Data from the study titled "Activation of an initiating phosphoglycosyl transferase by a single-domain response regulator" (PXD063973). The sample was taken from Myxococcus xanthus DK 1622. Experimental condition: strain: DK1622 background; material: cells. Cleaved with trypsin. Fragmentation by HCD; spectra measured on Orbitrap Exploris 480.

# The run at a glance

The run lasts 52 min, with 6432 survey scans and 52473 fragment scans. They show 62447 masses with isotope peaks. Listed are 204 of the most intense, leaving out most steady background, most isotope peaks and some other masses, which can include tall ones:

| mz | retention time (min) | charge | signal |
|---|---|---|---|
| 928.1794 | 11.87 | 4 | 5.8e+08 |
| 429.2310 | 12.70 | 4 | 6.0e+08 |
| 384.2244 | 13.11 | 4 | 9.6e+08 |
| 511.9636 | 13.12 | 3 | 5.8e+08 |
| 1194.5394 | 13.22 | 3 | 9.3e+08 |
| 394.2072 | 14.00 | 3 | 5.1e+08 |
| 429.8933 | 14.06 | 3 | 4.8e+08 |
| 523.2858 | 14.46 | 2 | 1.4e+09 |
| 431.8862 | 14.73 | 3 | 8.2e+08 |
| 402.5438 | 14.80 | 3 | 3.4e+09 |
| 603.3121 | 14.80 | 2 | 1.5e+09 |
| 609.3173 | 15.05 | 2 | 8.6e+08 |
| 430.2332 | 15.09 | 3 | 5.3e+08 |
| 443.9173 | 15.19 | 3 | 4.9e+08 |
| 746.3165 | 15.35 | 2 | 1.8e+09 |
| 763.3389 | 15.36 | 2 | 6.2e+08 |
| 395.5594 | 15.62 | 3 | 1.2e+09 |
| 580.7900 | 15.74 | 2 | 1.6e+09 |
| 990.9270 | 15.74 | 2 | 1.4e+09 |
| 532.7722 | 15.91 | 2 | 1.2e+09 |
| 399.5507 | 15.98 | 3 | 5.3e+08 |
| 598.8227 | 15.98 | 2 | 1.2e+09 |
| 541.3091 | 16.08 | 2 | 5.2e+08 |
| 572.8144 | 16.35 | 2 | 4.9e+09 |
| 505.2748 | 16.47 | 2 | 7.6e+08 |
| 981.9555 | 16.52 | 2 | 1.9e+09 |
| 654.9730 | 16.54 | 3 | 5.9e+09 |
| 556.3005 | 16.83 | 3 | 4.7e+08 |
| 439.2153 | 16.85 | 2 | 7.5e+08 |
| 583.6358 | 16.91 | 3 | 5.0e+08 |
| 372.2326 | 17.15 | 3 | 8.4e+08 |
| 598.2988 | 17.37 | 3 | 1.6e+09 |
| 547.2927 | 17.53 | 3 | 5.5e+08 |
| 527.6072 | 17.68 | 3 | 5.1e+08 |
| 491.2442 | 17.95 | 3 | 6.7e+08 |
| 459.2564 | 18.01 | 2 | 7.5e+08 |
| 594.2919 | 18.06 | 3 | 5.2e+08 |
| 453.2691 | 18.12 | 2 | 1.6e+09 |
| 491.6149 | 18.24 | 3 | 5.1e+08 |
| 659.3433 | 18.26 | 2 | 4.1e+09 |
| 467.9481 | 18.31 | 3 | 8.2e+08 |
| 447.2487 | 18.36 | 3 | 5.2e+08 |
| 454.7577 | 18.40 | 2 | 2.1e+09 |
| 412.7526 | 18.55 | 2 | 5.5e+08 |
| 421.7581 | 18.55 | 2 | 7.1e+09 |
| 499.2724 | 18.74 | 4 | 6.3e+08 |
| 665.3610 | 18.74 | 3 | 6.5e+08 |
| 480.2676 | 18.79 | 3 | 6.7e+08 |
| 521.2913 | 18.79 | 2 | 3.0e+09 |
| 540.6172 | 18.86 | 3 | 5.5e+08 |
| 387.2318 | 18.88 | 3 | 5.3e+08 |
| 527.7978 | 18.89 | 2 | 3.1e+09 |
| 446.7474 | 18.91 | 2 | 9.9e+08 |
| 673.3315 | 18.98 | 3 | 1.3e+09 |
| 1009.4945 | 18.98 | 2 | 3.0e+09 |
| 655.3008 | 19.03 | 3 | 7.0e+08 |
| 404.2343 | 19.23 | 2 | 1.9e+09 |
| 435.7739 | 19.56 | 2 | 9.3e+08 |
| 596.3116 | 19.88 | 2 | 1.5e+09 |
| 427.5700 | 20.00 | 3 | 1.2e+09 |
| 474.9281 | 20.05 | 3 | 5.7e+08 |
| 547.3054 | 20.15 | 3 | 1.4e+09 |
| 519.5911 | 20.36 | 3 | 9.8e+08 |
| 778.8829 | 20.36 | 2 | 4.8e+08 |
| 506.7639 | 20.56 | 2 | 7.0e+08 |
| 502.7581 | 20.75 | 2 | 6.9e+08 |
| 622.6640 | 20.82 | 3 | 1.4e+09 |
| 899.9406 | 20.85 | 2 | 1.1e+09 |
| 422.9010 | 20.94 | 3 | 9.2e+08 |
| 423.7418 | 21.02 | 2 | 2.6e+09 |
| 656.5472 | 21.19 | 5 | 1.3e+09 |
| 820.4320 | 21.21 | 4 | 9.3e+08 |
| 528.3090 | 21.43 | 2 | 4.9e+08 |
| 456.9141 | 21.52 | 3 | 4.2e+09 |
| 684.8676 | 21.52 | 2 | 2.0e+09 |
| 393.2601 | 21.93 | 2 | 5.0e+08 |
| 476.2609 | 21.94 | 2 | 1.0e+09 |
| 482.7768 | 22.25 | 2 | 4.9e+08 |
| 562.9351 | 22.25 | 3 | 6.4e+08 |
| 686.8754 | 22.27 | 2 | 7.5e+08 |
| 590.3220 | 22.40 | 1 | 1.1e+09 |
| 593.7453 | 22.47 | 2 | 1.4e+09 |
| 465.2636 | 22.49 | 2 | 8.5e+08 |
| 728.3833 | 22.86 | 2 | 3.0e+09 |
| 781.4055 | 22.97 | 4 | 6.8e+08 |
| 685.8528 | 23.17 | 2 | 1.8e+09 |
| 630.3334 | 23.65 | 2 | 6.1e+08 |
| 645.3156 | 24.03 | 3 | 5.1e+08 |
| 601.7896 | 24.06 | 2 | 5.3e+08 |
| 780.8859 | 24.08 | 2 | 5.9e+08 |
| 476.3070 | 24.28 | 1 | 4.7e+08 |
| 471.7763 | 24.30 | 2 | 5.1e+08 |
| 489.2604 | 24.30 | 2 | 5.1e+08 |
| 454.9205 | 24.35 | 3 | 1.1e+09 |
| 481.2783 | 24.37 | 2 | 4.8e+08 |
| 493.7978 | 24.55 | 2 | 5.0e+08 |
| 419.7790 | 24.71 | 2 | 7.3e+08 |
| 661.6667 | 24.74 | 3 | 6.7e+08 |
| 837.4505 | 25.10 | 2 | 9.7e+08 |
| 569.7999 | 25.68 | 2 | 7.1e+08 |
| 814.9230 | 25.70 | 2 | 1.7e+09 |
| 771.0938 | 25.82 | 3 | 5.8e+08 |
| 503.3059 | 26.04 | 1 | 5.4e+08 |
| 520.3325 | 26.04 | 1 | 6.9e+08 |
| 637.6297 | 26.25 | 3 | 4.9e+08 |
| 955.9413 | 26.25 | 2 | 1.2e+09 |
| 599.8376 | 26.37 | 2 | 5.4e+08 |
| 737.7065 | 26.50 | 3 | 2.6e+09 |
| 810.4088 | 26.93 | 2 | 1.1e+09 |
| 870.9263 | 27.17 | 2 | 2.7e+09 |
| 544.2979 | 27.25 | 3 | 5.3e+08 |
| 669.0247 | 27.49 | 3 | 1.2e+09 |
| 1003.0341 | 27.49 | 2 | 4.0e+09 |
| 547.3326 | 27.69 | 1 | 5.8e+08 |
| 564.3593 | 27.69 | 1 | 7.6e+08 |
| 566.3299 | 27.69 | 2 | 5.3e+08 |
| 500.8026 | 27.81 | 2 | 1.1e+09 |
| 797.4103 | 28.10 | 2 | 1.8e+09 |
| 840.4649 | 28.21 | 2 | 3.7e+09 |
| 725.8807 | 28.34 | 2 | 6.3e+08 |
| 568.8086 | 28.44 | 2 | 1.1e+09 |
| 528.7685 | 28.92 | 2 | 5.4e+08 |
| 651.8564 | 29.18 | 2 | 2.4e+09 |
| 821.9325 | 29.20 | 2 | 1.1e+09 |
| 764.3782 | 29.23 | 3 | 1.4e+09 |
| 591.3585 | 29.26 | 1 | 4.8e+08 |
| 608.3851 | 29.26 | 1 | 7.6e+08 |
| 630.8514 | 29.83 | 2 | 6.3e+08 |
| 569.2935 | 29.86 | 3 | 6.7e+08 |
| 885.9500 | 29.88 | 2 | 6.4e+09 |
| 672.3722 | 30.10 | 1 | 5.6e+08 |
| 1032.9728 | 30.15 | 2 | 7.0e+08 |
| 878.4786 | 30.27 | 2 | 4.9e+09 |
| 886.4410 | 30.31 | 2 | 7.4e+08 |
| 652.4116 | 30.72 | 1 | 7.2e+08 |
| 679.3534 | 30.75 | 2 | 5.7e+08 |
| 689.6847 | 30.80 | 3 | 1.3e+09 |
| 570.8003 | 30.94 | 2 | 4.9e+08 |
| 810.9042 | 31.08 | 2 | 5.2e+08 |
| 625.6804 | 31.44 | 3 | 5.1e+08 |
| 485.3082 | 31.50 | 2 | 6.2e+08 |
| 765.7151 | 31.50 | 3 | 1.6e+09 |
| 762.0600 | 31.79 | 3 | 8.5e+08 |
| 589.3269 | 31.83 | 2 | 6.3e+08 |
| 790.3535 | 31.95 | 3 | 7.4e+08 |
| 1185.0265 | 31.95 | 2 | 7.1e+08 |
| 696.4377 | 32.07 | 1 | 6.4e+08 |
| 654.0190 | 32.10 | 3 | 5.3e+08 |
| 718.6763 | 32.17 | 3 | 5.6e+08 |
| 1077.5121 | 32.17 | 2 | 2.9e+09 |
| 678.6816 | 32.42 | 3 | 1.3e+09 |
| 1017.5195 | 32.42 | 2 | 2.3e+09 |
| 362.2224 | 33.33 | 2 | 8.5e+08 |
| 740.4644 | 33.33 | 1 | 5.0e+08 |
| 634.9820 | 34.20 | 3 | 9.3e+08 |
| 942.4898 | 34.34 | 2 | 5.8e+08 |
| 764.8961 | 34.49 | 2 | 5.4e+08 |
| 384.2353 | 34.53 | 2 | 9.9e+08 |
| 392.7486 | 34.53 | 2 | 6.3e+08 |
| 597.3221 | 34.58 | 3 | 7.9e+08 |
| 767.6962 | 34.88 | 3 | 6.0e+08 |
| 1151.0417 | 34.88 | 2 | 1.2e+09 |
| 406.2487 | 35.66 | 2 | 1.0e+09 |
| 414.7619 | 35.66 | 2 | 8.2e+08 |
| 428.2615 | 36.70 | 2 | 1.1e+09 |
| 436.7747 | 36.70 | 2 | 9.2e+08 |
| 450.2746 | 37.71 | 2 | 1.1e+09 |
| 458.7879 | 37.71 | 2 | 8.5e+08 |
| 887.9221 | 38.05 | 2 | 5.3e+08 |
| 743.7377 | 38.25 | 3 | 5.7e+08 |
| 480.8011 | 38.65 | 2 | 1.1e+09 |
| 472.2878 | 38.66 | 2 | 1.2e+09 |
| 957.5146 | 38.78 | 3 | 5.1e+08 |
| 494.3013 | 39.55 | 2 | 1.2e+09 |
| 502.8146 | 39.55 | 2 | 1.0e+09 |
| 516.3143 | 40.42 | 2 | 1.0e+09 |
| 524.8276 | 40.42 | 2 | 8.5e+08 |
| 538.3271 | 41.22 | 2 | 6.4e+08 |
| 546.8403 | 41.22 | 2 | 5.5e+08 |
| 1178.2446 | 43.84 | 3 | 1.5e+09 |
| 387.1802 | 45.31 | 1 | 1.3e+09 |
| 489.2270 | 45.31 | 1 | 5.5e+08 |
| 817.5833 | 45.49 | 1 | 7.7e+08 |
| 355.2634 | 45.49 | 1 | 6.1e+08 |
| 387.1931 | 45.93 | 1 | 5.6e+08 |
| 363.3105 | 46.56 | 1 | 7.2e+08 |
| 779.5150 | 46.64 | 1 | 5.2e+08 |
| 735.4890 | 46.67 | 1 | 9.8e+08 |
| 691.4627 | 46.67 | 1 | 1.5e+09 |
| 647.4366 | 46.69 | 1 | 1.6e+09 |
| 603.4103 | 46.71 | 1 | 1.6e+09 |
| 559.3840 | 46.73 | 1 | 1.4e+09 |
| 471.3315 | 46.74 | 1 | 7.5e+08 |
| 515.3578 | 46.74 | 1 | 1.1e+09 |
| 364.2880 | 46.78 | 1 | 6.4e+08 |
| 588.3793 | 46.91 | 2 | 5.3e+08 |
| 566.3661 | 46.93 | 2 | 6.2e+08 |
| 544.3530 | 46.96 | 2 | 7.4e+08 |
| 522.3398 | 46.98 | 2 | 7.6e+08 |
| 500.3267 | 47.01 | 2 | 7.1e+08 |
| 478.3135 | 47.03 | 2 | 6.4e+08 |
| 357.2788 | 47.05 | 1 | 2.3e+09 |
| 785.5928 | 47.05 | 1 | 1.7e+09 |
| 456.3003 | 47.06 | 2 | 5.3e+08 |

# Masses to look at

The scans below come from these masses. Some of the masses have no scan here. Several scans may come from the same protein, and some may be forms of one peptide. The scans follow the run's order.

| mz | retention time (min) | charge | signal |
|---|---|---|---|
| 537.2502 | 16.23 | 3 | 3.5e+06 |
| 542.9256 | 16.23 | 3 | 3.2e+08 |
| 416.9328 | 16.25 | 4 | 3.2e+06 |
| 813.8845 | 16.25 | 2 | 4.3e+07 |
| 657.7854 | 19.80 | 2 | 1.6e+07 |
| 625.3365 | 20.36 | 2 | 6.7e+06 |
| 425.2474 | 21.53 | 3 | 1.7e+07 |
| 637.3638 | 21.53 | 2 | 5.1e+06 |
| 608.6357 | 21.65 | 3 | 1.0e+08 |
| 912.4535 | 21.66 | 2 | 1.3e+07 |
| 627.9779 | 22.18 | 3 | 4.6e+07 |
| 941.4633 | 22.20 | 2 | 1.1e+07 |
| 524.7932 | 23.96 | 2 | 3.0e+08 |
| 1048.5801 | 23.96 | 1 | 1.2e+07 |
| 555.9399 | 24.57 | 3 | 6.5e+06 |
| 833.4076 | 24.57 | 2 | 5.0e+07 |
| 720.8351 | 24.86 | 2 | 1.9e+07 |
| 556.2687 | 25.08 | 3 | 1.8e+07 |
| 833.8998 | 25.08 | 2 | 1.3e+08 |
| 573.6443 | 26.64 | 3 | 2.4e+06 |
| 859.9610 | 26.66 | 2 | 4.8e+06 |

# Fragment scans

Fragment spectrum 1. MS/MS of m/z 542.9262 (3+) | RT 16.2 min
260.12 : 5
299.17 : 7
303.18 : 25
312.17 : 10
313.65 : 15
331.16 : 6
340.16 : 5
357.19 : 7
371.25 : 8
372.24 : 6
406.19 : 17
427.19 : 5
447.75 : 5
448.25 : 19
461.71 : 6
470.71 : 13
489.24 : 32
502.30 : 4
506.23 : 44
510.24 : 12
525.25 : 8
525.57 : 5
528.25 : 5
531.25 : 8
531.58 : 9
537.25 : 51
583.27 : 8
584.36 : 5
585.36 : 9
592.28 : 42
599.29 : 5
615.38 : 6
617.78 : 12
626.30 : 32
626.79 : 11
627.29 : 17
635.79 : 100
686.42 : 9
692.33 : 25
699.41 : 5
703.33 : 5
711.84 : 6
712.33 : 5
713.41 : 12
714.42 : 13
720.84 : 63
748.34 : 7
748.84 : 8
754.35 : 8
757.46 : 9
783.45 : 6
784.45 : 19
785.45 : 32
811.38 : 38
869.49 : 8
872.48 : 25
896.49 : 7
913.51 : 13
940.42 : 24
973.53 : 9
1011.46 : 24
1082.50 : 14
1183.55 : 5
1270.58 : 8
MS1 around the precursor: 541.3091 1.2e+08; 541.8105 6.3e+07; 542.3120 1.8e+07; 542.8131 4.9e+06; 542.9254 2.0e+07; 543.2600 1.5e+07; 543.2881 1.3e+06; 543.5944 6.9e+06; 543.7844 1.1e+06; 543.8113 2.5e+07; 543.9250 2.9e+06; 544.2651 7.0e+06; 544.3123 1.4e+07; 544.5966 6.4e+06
Annotated peaks: 635.79 y12++, 720.84 y14++, 537.25 prec-NH3+++, 506.23 y9++, 592.28 y11++, 811.38 y7, 626.30 y5, 489.24 y4, 303.18 y2, 692.33 y13++, 1011.46 y9, 940.42 y8, 406.19 y7++, 313.65 y5++, 1082.50 y10, 470.71 y8++, 626.79 y12-H2O++, 754.35 y6, 1270.58 y12, 583.27 y11-H2O++, 357.19 b3, 331.16 internal STAA, 461.71 y8-H2O++, 711.84 y14-H2O++, 260.12 internal STA, 1183.55 y11, 712.33 y14-NH3++
Candidates:
  WGISTAAEGQHGEQR	99%
From: 2-oxoisovalerate dehydrogenase subunit alpha (MXAN_4564, Q1D3P1)
Probable second peptide in the scan: LTDAAIQQVK/2 at m/z 543.81, with 502.30 y4, 615.38 y5, 686.42 y6, 757.46 y7, 872.48 y8, 973.53 y9

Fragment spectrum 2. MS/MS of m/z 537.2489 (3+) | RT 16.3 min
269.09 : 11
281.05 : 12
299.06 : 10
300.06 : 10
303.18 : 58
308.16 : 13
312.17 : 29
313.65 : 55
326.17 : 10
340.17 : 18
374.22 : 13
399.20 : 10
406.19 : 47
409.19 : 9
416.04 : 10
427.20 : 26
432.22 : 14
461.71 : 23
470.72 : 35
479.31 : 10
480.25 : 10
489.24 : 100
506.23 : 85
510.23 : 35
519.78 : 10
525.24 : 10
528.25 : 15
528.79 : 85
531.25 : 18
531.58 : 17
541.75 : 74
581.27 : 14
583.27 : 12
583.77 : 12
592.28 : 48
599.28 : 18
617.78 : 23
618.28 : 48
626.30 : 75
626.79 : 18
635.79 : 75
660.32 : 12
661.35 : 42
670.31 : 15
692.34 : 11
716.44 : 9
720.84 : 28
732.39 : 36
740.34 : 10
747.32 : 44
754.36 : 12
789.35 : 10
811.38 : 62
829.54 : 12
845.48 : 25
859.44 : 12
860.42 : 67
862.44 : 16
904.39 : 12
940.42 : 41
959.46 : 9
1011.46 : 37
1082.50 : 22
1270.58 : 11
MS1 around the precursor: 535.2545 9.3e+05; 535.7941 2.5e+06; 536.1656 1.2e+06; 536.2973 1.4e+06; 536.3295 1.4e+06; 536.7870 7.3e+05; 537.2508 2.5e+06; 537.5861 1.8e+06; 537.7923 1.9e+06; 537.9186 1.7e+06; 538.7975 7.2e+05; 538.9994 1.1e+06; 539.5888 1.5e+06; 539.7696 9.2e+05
Annotated peaks: none made
Candidates: none found

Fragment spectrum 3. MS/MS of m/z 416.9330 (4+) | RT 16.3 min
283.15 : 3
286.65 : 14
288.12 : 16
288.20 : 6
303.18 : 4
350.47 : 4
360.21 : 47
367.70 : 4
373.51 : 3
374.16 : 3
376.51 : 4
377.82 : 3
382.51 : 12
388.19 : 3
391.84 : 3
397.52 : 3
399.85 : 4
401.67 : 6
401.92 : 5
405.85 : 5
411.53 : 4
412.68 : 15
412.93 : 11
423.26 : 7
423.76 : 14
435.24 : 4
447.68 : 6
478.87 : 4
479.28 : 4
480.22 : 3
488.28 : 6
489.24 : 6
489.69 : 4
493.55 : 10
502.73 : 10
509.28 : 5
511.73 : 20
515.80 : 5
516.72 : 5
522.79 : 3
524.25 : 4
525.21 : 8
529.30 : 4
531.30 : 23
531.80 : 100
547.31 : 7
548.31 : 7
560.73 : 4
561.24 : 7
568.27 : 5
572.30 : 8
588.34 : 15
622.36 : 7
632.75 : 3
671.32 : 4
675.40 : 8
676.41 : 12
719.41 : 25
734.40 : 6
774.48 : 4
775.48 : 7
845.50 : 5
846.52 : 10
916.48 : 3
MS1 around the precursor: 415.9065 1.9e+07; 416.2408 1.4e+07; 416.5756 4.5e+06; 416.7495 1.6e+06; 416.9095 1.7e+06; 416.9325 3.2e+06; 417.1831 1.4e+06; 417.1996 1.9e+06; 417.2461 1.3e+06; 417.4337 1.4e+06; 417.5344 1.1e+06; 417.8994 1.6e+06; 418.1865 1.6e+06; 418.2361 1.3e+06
Annotated peaks: 412.68 prec-NH3++++, 412.93 prec-NH3++++ isotope, 493.55 y14+++, 525.21 y9++, 489.24 y4, 489.69 y8++, 303.18 y2, 560.73 y10++, 350.47 y9+++, 374.16 y10+++
Candidates:
  WGISTAAEGQHGEQR, carrying a calcium ion in place of two protons (+37.947 Da) at an undetermined site	30%
  anything else	70%
From: 2-oxoisovalerate dehydrogenase subunit alpha (MXAN_4564, Q1D3P1), if the peptide is right

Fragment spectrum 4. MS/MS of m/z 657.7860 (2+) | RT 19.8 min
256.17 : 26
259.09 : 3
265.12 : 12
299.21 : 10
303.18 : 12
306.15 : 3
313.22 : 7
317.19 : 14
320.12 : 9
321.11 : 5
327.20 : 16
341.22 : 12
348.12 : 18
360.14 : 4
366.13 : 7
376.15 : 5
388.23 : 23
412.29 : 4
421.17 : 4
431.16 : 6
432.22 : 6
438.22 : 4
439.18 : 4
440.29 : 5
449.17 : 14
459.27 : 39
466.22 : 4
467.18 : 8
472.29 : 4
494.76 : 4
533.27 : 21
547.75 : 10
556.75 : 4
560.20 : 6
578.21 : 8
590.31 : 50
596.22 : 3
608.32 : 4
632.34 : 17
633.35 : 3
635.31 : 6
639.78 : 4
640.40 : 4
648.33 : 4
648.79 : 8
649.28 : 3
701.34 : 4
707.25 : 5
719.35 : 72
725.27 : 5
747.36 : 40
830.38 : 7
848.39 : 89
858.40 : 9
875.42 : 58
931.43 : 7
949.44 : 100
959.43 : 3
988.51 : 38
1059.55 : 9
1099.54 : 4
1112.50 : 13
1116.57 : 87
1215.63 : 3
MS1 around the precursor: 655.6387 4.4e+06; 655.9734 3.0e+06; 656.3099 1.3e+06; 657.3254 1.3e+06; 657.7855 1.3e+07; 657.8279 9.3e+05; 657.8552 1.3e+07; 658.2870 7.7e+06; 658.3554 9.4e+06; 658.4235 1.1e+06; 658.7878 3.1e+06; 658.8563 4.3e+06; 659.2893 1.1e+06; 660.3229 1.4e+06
Annotated peaks: 949.44 y9, 848.39 y8, 719.35 y7, 590.31 y6, 459.27 y5, 388.23 y4, 348.12 b3-H2O, 317.19 y3, 449.17 b4-H2O, 1112.50 y10, 265.12 internal YT, 547.75 y10-H2O++, 578.21 b5-H2O, 467.18 b4, 931.43 y9-H2O, 830.38 y8-H2O, 366.13 b3, 707.25 b6-H2O, 725.27 b6, 439.18 a4, 360.14 internal TEE, 701.34 y7-H2O, 556.75 y10++, 466.22 y9-H2O++, 596.22 b5, 259.09 internal EE, 649.28 prec-NH3++
Candidates:
  N[Deamidated]SYTEEMAAAAR	98%
From: 2-oxoisovalerate dehydrogenase subunit alpha (MXAN_4564, Q1D3P1)

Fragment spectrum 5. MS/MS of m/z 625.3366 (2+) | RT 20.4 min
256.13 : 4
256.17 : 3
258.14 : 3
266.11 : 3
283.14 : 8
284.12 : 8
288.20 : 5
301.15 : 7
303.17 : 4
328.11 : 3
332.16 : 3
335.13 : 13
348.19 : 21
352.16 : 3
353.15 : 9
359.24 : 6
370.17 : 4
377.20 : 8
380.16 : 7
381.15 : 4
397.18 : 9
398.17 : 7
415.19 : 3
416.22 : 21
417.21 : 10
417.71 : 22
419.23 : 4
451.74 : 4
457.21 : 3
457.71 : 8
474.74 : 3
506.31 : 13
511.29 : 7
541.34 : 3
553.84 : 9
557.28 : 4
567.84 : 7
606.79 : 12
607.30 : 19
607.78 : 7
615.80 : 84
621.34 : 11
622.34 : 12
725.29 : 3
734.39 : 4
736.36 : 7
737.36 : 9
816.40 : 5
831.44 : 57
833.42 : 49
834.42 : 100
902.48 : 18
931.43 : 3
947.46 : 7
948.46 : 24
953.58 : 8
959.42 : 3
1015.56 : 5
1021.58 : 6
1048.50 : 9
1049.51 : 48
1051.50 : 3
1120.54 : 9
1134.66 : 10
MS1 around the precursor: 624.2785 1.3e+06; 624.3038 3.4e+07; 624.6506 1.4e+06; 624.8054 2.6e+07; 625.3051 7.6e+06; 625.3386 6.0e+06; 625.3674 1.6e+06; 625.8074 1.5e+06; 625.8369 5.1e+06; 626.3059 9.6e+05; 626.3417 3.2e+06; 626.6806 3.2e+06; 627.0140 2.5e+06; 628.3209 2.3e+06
Annotated peaks: 831.44 y8, 416.22 y8++, 348.19 b3, 902.48 y9, 1015.56 y10, 734.39 y7, 419.23 b4, 451.74 y9++, 258.14 y2-NH3
Candidates:
  YAIAPGTAMVQK	60%
  anything else	40%
From: 2-oxoisovalerate dehydrogenase subunit alpha (MXAN_4564, Q1D3P1), if the peptide is right

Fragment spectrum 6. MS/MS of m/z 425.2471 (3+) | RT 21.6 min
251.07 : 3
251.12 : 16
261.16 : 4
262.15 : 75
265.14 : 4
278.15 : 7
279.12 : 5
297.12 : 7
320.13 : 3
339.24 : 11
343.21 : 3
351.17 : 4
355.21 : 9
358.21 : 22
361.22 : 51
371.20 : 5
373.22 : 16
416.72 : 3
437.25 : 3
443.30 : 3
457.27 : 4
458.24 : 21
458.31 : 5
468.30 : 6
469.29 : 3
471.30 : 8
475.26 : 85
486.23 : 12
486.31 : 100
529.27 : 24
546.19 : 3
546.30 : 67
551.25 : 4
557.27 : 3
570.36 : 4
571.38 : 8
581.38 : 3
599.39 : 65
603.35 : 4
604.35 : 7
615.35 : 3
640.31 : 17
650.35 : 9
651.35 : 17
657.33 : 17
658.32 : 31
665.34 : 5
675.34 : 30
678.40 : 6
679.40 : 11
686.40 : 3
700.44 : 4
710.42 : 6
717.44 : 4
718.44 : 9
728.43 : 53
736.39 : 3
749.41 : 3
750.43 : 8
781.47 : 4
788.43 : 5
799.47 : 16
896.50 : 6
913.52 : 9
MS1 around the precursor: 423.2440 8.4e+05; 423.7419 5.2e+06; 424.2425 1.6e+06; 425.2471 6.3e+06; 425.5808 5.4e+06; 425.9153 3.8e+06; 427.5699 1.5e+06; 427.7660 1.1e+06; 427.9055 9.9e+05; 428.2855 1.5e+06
Annotated peaks: 486.31 b4, 475.26 y4, 262.15 y2, 546.30 y5, 599.39 b5, 728.43 b6, 361.22 y3, 658.32 y6-NH3, 675.34 y6, 529.27 y5-NH3, 358.21 internal PFL, 458.24 y4-NH3, 657.33 y6-H2O, 799.47 b7, 373.22 b3, 355.21 b3-H2O, 913.52 b8, 471.30 internal PFLL, 468.30 b4-H2O, 710.42 b6-H2O, 788.43 y7, 458.31 a4, 700.44 a6, 261.16 internal FL, 265.14 y5-NH3++, 781.47 b7-H2O, 581.38 b5-H2O, 343.21 y3-H2O
Candidates:
  KPFLLEANVSR	99%
From: 2-oxoisovalerate dehydrogenase subunit alpha (MXAN_4564, Q1D3P1)

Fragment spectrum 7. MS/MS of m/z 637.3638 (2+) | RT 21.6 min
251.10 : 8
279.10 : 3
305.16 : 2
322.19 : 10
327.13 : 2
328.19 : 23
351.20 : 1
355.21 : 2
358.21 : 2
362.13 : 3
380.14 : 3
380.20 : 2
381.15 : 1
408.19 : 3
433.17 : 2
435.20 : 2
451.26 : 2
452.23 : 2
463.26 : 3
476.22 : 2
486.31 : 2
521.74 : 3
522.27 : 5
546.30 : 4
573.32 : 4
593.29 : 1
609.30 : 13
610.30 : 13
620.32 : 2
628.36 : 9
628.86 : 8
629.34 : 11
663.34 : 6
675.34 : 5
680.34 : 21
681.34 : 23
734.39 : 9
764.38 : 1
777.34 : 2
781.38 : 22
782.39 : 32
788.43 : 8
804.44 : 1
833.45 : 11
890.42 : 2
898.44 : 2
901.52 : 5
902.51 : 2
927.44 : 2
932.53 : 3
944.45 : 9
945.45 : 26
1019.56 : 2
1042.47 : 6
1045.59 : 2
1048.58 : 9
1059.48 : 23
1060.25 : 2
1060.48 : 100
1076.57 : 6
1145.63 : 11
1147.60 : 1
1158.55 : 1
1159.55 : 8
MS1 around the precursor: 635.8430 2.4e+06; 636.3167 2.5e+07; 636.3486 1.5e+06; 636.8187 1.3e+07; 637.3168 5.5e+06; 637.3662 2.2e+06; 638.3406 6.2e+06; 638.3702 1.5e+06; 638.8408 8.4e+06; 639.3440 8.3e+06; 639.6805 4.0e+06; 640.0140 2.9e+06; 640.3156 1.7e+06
The same neutral mass as scan 6, in a different charge state and at about the same time. The peaks in common include that scan's b4, y5, y6 and y7.
Annotated peaks: 1145.63 y10, 628.36 prec-H2O++, 1048.58 y9, 788.43 y7, 628.86 prec-NH3++, 901.52 y8, 675.34 y6, 573.32 y10++, 546.30 y5, 451.26 y8++, 486.31 b4, 355.21 b3-H2O
Candidates:
  KPFLLEANVSR	90%
From: 2-oxoisovalerate dehydrogenase subunit alpha (MXAN_4564, Q1D3P1)
Probable second peptide in the scan: LVDYTASAEFR/2 at m/z 636.32, with 322.19 y2, 328.19 b3, 522.27 y4, 609.30 y5, 680.34 y6, 781.38 y7, 944.45 y8, 1059.48 y9, 1158.55 y10

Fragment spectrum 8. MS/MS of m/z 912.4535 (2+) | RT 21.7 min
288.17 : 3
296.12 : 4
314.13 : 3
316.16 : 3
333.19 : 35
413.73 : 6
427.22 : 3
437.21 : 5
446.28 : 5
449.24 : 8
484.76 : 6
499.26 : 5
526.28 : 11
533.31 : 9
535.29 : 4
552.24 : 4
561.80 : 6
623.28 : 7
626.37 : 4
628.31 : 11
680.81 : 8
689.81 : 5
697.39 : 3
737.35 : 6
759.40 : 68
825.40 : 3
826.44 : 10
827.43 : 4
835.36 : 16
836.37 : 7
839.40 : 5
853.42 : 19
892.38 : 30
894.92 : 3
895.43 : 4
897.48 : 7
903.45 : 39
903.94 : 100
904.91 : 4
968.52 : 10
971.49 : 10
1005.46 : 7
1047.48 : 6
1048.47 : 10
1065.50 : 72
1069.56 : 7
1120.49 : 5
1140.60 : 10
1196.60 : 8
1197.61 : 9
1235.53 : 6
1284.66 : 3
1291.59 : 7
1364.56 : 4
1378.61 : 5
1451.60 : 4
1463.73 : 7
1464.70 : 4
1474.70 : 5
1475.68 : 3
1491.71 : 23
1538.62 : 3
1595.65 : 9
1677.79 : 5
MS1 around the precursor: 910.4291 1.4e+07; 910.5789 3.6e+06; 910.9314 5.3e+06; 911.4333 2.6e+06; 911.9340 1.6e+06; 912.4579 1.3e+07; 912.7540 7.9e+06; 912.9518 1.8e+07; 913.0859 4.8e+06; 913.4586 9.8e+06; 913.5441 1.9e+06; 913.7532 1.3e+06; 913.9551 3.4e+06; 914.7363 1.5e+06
Annotated peaks: 903.94 prec-NH3++, 1065.50 b9, 759.40 y6, 903.45 prec-H2O++, 333.19 y2, 1491.71 b13, 853.42 b7, 628.31 b5, 971.49 y8, 1048.47 b9-NH3, 533.31 y4, 1197.61 y10 isotope, 1196.60 y10, 680.81 b12-H2O++, 1291.59 b11, 1047.48 b9-H2O, 737.35 b13-H2O++, 1677.79 b14, 499.26 b4, 1378.61 b12, 839.40 b14++, 689.81 b12++, 446.28 y3, 296.12 internal PES-H2O, 316.16 y2-NH3, 427.22 b7++, 314.13 internal PES
Candidates:
  QVRDEPQPDPESIWK	99%
From: 2-oxoisovalerate dehydrogenase subunit alpha (MXAN_4564, Q1D3P1)

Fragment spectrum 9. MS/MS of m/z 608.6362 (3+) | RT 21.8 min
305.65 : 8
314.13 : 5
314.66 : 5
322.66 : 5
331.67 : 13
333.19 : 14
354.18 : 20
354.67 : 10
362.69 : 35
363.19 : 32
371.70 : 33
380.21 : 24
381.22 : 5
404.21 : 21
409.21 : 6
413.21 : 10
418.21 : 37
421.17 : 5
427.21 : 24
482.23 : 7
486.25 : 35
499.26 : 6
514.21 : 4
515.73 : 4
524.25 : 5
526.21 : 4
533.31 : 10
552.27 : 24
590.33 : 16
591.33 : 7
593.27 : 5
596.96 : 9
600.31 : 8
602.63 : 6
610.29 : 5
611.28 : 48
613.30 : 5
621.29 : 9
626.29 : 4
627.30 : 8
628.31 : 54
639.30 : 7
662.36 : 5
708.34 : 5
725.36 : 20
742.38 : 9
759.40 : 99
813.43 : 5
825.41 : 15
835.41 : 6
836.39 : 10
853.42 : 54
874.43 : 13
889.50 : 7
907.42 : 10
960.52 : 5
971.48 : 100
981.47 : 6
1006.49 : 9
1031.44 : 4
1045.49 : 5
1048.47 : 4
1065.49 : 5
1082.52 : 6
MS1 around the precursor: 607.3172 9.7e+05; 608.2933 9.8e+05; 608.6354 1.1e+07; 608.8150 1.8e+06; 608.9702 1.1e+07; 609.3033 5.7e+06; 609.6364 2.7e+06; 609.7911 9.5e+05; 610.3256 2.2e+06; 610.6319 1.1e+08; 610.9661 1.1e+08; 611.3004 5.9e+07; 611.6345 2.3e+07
The same neutral mass as scan 8, in a different charge state and at about the same time. Recurring here: that scan's b5, b7, b7++, b9, y2, y4, y6 and y8.
Annotated peaks: 971.48 y8, 759.40 y6, 628.31 b5, 853.42 b7, 611.28 b5-NH3, 418.21 b7-H2O++, 486.25 y8++, 371.70 y6-NH3++, 363.19 b6++, 427.21 b7++, 380.21 y6++, 725.36 b6, 354.18 b6-H2O++, 333.19 y2, 874.43 y7, 354.67 b6-NH3++, 836.39 b7-NH3, 533.31 y4, 742.38 y6-NH3, 305.65 b5-H2O++, 600.31 a5, 482.23 b4-NH3, 639.30 internal PDPESI, 835.41 b7-H2O, 1082.52 y9-NH3, 499.26 b4, 602.63 prec-H2O+++, 524.25 b9-H2O++, 662.36 y5, 610.29 b5-H2O, 1065.49 b9, 314.13 internal PES, 708.34 b6-NH3, 314.66 b5++, 613.30 internal PESIW, 526.21 internal PDPES, 1048.47 b9-NH3
Candidates:
  QVRDEPQPDPESIWK	99%
From: 2-oxoisovalerate dehydrogenase subunit alpha (MXAN_4564, Q1D3P1)

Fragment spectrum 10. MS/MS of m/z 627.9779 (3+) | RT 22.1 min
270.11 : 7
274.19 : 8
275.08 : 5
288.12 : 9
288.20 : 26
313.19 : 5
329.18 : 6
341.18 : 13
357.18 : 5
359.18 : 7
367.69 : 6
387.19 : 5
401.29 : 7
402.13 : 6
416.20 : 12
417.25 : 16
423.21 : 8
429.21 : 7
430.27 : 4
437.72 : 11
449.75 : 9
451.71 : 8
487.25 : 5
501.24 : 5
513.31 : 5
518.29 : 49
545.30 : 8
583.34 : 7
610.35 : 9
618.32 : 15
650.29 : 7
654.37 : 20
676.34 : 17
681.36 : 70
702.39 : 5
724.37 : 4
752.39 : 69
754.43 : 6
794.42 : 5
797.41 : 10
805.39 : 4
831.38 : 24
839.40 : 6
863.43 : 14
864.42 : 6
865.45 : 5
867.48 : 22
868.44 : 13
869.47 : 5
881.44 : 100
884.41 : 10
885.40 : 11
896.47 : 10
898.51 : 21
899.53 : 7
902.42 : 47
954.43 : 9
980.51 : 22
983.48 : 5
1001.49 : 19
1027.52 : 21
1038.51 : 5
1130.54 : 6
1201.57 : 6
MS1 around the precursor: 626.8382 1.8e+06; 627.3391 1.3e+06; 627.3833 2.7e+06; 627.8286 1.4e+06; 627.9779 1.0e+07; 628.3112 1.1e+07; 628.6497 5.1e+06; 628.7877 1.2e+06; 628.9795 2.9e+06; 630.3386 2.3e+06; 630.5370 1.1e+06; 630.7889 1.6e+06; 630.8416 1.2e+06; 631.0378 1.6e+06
Annotated peaks: 881.44 y7, 681.36 y5, 752.39 y6, 518.29 y4, 902.42 b9, 288.20 y2, 831.38 b8, 980.51 y8, 1001.49 b10, 417.25 y3, 863.43 y7-H2O, 341.18 y5++, 416.20 b8++, 885.40 b9-NH3, 884.41 b9-H2O, 545.30 b5, 451.71 b9++, 367.69 y6-H2O++, 1130.54 b11, 1201.57 b12, 402.13 internal N[Deamidated]GND, 387.19 internal TIN[Deamidated]G, 983.48 b10-H2O, 430.27 b4
Candidates:
  SKTIN[Deamidated]GNDAVEAYTELR	95%
From: 2-oxoisovalerate dehydrogenase subunit alpha (MXAN_4564, Q1D3P1)

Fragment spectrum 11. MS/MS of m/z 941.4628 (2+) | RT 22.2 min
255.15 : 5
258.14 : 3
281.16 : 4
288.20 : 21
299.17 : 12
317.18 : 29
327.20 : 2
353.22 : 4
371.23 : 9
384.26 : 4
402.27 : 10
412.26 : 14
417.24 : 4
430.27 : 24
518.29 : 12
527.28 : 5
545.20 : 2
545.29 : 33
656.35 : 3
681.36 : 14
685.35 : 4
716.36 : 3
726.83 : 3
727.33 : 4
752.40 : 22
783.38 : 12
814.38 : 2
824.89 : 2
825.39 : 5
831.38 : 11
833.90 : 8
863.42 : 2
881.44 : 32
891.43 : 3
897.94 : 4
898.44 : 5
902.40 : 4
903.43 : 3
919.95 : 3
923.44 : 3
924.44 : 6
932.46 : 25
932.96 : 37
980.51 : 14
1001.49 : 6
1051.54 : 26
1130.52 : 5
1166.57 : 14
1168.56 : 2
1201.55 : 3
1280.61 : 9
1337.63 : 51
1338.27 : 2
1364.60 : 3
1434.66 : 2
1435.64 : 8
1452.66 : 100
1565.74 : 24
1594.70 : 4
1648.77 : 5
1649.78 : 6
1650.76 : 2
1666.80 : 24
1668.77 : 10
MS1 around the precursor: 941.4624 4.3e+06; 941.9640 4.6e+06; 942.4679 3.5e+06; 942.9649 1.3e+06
The same neutral mass as scan 10, at another charge and at about the same time. Recurring here: that scan's b11, y2, y3, y4, y5, y6, y7 and y8.
Annotated peaks: 1452.66 y13, 1337.63 y12, 932.96 prec-NH3++, 545.29 b5, 881.44 y7, 317.18 b3, 1051.54 y9, 932.46 prec-H2O++, 430.27 b4, 1666.80 y15, 1565.74 y14, 752.40 y6, 288.20 y2, 980.51 y8, 412.26 b4-H2O, 681.36 y5, 1166.57 y10, 783.38 y14++, 518.29 y4, 299.17 b3-H2O, 831.38 b8, 402.27 a4, 1280.61 y11, 833.90 y15++, 1435.64 y13-NH3, 1001.49 b10, 1649.78 y15-NH3, 898.44 y16++ isotope, 527.28 b5-H2O, 825.39 y15-NH3++, 1130.52 b11, 1648.77 y15-H2O, 897.94 y16++, 727.33 y13++ isotope, 417.24 y3, 726.83 y13++, 716.36 b7, 1434.66 y13-H2O, 824.89 y15-H2O++, 863.42 y7-H2O
Candidates:
  SKTIN[Deamidated]GNDAVEAYTELR	99%
From: 2-oxoisovalerate dehydrogenase subunit alpha (MXAN_4564, Q1D3P1)

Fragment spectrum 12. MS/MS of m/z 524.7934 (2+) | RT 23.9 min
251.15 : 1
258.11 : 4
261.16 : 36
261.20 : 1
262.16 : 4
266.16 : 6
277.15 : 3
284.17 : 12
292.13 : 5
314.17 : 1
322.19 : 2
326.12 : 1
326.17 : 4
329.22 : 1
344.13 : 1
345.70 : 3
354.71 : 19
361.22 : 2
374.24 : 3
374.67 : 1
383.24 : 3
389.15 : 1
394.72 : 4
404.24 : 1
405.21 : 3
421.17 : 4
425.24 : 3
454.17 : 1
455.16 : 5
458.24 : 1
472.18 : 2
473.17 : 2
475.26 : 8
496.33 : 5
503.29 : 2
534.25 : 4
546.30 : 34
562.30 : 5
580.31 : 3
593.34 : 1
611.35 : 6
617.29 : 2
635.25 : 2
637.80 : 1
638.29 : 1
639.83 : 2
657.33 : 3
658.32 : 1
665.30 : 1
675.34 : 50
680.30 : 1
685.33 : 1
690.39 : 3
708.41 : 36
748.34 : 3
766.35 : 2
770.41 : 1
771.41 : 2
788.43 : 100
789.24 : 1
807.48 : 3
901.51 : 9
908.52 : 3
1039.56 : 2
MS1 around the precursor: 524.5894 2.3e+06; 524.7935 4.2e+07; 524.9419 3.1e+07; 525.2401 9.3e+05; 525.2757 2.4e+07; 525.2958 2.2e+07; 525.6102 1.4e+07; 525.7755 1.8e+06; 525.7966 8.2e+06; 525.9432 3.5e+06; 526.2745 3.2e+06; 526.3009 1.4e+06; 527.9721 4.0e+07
Compared with scan 7, this peptide measures about 225.14 Da lighter. Shared peaks include scan 7's y5, y6, y7 and y8. Shifted by that mass: that scan's b4 to 261.16 (b2 here).
Annotated peaks: 788.43 y7, 675.34 y6, 261.16 b2, 546.30 y5, 901.51 y8, 475.26 y4, 394.72 y7++, 374.24 b3, 657.33 y6-H2O, 361.22 y3, 771.41 y7-NH3, 503.29 b4, 770.41 b7-NH3, 658.32 y6-NH3, 314.17 internal LEA, 458.24 y4-NH3
Candidates:
  FLLEANVSR	99%
From: 2-oxoisovalerate dehydrogenase subunit alpha (MXAN_4564, Q1D3P1)

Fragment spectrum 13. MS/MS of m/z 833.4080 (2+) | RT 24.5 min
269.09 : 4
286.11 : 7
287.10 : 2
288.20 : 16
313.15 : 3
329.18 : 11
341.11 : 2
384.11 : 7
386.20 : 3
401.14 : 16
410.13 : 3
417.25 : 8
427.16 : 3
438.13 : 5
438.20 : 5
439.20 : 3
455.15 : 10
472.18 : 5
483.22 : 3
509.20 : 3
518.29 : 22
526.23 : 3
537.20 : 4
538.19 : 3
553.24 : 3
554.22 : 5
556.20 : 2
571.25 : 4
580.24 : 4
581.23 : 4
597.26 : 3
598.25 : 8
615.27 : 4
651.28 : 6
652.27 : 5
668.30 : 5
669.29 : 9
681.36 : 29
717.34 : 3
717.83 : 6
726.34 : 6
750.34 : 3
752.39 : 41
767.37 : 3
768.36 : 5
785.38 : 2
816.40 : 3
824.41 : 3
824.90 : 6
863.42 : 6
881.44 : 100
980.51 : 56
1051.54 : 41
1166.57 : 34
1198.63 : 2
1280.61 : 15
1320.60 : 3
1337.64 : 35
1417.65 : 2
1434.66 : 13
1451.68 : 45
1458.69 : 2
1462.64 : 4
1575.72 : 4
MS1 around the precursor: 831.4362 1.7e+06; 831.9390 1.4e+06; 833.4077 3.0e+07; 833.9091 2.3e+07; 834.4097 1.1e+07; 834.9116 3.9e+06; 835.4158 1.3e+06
Relative to scan 11, the neutral mass is about 216.11 Da lighter. Recurring here: that scan's y5, y6, y7, y8, y9, y10, y11 and y12. Moved by the same mass: that scan's b5 to 329.18 (b3 here), b8 to 615.27 (b6 here), b10 to 785.38 (b8 here).
Annotated peaks: 881.44 y7, 980.51 y8, 1451.68 y13, 1051.54 y9, 752.39 y6, 1337.64 y12, 1166.57 y10, 681.36 y5, 518.29 y4, 288.20 y2, 401.14 internal NGND, 1280.61 y11, 1434.66 y13-NH3, 329.18 b3, 669.29 b7-NH3, 598.25 b6-NH3, 417.25 y3, 286.11 internal NGN, 717.83 y13-NH3++, 824.90 prec-NH3++, 726.34 y13++, 863.42 y7-H2O, 768.36 b8-NH3, 668.30 b7-H2O, 615.27 b6, 1320.60 y12-NH3, 386.20 b4, 824.41 prec-H2O++, 597.26 b6-H2O, 483.22 b5-NH3, 767.37 b8-H2O, 717.34 y13-H2O++, 287.10 internal GND, 785.38 b8
Candidates:
  TINGNDAVEAYTELR	99%
From: 2-oxoisovalerate dehydrogenase subunit alpha (MXAN_4564, Q1D3P1)

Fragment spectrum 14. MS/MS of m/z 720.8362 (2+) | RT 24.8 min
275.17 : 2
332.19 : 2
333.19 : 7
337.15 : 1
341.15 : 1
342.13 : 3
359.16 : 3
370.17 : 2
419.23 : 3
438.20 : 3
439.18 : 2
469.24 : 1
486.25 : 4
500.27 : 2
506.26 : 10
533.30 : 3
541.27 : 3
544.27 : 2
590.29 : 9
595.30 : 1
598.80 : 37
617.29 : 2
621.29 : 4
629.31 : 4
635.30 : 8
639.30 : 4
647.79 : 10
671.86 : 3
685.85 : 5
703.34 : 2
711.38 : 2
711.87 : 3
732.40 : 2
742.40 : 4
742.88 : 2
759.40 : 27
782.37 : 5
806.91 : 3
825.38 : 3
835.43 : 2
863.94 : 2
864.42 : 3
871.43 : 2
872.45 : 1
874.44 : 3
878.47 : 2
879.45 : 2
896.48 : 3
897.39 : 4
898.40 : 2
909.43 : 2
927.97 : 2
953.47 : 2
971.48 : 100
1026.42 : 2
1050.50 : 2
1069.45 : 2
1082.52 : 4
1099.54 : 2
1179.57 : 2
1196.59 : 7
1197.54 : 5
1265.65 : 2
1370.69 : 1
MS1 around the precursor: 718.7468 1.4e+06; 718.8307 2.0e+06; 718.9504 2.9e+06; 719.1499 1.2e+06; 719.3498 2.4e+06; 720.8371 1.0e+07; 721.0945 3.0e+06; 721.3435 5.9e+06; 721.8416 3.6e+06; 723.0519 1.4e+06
Relative to scan 9, this peptide measures about 383.23 Da lighter. Shared peaks include that scan's y2, y4, y6, y7, y8 and y8++. Shifted by that mass: scan 9's b6 to 342.13 (b3 here).
Annotated peaks: 971.48 y8, 598.80 y10++, 759.40 y6, 590.29 y10-NH3++, 1196.59 y10, 333.19 y2, 1082.52 y9-NH3, 486.25 y8++, 639.30 internal PDPESI, 541.27 y9-H2O++, 874.44 y7, 438.20 internal PQPD, 533.30 y4, 342.13 b3, 953.47 y8-H2O, 439.18 internal PDPE, 1099.54 y9, 1179.57 y10-NH3, 341.15 internal QPD
Candidates:
  DEPQPDPESIWK	99%
From: 2-oxoisovalerate dehydrogenase subunit alpha (MXAN_4564, Q1D3P1)

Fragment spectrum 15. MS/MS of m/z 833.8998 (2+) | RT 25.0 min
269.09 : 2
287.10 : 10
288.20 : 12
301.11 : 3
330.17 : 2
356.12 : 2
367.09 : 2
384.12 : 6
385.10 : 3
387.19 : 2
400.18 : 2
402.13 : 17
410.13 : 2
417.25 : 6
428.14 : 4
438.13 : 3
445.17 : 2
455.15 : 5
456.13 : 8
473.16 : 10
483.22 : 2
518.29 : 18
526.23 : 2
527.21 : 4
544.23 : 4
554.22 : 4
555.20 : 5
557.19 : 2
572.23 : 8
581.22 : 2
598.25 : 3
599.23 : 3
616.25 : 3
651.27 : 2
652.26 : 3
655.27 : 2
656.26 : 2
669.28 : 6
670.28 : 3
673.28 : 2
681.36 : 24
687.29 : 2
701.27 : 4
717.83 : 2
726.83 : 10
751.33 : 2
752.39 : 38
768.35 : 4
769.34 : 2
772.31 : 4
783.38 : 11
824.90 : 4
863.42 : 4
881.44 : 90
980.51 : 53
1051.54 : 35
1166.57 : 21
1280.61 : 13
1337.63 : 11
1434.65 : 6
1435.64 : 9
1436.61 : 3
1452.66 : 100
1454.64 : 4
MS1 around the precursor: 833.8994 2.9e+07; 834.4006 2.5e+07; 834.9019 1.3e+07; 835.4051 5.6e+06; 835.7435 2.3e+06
Relative to scan 13, the neutral mass is about 0.98 Da heavier. Shared peaks include that scan's y5, y6, y7, y8, y9, y10, y11 and y12. Shifted by that mass, divided by the ion's charge: scan 13's b3 to 330.17, b4 to 387.19, b6 to 616.25, y13 to 1452.66, y13++ to 726.83.
Annotated peaks: 1452.66 y13, 881.44 y7, 980.51 y8, 752.39 y6, 1051.54 y9, 681.36 y5, 1166.57 y10, 518.29 y4, 402.13 internal N[Deamidated]GND, 1280.61 y11, 288.20 y2, 783.38 y14++, 1337.63 y12, 287.10 internal N[Deamidated]GN, 726.83 y13++, 1435.64 y13-NH3, 669.28 b7-H2O, 417.25 y3, 1434.65 y13-H2O, 863.42 y7-H2O, 768.35 b8-H2O, 824.90 prec-H2O++, 599.23 b6-NH3, 301.11 internal NDA, 598.25 b6-H2O, 616.25 b6, 717.83 y13-H2O++, 330.17 b3, 387.19 b4, 769.34 b8-NH3, 400.18 internal IN[Deamidated]GN, 483.22 b5-H2O, 687.29 b7
Candidates:
  TIN[Deamidated]GNDAVEAYTELR	99%
From: 2-oxoisovalerate dehydrogenase subunit alpha (MXAN_4564, Q1D3P1)

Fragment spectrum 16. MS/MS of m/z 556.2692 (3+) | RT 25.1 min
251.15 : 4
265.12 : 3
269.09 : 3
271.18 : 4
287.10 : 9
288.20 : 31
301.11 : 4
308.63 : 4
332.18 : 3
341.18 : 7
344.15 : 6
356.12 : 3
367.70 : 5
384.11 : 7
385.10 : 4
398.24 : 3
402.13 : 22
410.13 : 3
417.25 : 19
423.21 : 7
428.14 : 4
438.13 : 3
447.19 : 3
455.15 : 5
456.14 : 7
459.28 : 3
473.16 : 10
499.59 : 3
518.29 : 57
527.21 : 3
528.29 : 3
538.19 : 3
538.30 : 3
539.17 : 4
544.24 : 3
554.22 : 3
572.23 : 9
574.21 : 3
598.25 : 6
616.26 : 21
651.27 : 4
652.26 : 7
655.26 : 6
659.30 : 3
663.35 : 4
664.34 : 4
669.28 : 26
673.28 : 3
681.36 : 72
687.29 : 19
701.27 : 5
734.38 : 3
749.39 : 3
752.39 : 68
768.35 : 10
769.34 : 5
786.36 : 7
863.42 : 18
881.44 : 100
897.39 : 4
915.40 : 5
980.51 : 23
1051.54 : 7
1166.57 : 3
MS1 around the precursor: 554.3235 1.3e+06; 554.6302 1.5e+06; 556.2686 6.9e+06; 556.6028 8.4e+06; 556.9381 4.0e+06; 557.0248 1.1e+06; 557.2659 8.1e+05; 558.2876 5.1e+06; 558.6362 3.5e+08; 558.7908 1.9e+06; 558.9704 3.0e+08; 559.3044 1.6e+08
Same neutral mass as scan 15, in a different charge state and at about the same time. Recurring here: that scan's y3, y4, y5, y6, y7, y8, y9 and y10.
Annotated peaks: 881.44 y7, 681.36 y5, 752.39 y6, 518.29 y4, 288.20 y2, 669.28 b7-H2O, 980.51 y8, 402.13 internal N[Deamidated]GND, 616.26 b6, 687.29 b7, 417.25 y3, 863.42 y7-H2O, 768.35 b8-H2O, 287.10 internal N[Deamidated]GN, 1051.54 y9, 786.36 b8, 341.18 y5++, 598.25 b6-H2O, 367.70 y6-H2O++, 915.40 b9, 769.34 b8-NH3, 663.35 y5-H2O, 301.11 internal NDA, 897.39 b9-H2O, 664.34 y5-NH3, 271.18 y2-NH3, 332.18 y5-H2O++, 734.38 y6-H2O, 659.30 a7, 265.12 internal YT, 1166.57 y10
Candidates:
  TIN[Deamidated]GNDAVEAYTELR	85%
  TINGN[Deamidated]DAVEAYTELR	10%
The site of the modification is ambiguous.
From: 2-oxoisovalerate dehydrogenase subunit alpha (MXAN_4564, Q1D3P1)

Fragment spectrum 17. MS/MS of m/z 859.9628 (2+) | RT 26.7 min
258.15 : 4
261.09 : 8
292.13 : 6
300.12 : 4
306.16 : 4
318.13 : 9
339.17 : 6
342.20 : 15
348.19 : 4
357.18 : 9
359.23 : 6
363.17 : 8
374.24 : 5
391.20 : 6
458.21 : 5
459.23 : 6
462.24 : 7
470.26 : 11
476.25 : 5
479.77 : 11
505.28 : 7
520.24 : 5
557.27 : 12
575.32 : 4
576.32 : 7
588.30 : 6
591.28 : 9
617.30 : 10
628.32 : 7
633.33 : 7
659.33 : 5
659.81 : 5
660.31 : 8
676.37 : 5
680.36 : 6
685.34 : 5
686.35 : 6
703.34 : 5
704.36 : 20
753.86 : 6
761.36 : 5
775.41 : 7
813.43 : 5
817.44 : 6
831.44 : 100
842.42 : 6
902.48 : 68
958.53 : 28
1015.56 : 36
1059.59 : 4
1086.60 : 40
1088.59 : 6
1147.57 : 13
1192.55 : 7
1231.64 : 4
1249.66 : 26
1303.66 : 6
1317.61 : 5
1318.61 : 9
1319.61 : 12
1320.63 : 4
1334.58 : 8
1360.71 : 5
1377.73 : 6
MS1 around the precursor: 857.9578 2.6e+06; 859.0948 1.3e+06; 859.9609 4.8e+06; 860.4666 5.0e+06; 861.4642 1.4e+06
Annotated peaks: 831.44 y8, 902.48 y9, 1086.60 y11, 1015.56 y10, 1249.66 y12, 704.36 b6, 342.20 b3, 557.27 internal PGTAMV, 470.26 b4, 357.18 internal EVQ, 363.17 internal QYA, 505.28 y4, 462.24 internal VQYA, 633.33 b5, 576.32 y5, 339.17 internal EVQ-H2O, 686.35 b6-H2O, 680.36 y13-H2O++, 817.44 b7, 1377.73 y13, 391.20 internal VQY, 292.13 internal QY, 676.37 a6, 476.25 internal QYAI, 458.21 internal PGTAM, 813.43 y8-H2O, 1360.71 y13-NH3, 520.24 internal EVQY, 374.24 y3, 258.15 y2-NH3, 348.19 internal YAI, 1231.64 y12-H2O
Candidates:
  IEVQYAIAPGTAMVQK	99%
From: 2-oxoisovalerate dehydrogenase subunit alpha (MXAN_4564, Q1D3P1)

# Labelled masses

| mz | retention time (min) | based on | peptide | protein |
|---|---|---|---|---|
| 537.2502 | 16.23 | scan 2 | unknown | - |
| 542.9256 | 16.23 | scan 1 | WGISTAAEGQHGEQR | 2-oxoisovalerate dehydrogenase subunit alpha (Q1D3P1) |
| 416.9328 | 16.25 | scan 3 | WGISTAAEGQHGEQR, carrying a calcium ion in place of two protons (+37.947 Da) at an undetermined site (only a guess) | 2-oxoisovalerate dehydrogenase subunit alpha (Q1D3P1), if the peptide is right |
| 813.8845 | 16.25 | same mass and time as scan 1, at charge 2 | WGISTAAEGQHGEQR | 2-oxoisovalerate dehydrogenase subunit alpha (Q1D3P1) |
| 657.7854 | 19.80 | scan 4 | N[Deamidated]SYTEEMAAAAR | 2-oxoisovalerate dehydrogenase subunit alpha (Q1D3P1) |
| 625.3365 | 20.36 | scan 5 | YAIAPGTAMVQK (uncertain) | 2-oxoisovalerate dehydrogenase subunit alpha (Q1D3P1), if the peptide is right |
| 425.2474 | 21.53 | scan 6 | KPFLLEANVSR | 2-oxoisovalerate dehydrogenase subunit alpha (Q1D3P1) |
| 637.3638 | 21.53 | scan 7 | KPFLLEANVSR | 2-oxoisovalerate dehydrogenase subunit alpha (Q1D3P1) |
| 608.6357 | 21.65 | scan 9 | QVRDEPQPDPESIWK | 2-oxoisovalerate dehydrogenase subunit alpha (Q1D3P1) |
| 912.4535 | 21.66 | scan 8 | QVRDEPQPDPESIWK | 2-oxoisovalerate dehydrogenase subunit alpha (Q1D3P1) |
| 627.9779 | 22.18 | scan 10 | SKTIN[Deamidated]GNDAVEAYTELR | 2-oxoisovalerate dehydrogenase subunit alpha (Q1D3P1) |
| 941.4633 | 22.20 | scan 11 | SKTIN[Deamidated]GNDAVEAYTELR | 2-oxoisovalerate dehydrogenase subunit alpha (Q1D3P1) |
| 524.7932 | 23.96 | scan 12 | FLLEANVSR | 2-oxoisovalerate dehydrogenase subunit alpha (Q1D3P1) |
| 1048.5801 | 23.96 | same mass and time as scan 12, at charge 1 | FLLEANVSR | 2-oxoisovalerate dehydrogenase subunit alpha (Q1D3P1) |
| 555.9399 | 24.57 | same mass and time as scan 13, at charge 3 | TINGNDAVEAYTELR | 2-oxoisovalerate dehydrogenase subunit alpha (Q1D3P1) |
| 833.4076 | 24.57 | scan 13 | TINGNDAVEAYTELR | 2-oxoisovalerate dehydrogenase subunit alpha (Q1D3P1) |
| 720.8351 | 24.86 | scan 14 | DEPQPDPESIWK | 2-oxoisovalerate dehydrogenase subunit alpha (Q1D3P1) |
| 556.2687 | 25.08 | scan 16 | TIN[Deamidated]GNDAVEAYTELR (site uncertain) | 2-oxoisovalerate dehydrogenase subunit alpha (Q1D3P1) |
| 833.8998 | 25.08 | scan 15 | TIN[Deamidated]GNDAVEAYTELR | 2-oxoisovalerate dehydrogenase subunit alpha (Q1D3P1) |
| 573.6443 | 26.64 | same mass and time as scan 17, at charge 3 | IEVQYAIAPGTAMVQK | 2-oxoisovalerate dehydrogenase subunit alpha (Q1D3P1) |
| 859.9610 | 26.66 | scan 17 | IEVQYAIAPGTAMVQK | 2-oxoisovalerate dehydrogenase subunit alpha (Q1D3P1) |

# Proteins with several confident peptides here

- Scans 1, 4, 6, 7, 8, 9, 10, 11, 12, 13, 14, 15, 16 and 17: 9 peptides of 2-oxoisovalerate dehydrogenase subunit alpha (MXAN_4564, Q1D3P1). These scans cover residues 135-150, 197-211, 223-239, 250-260 and 303-329 of its 336 residues. Scans 3 and 5 may belong here too.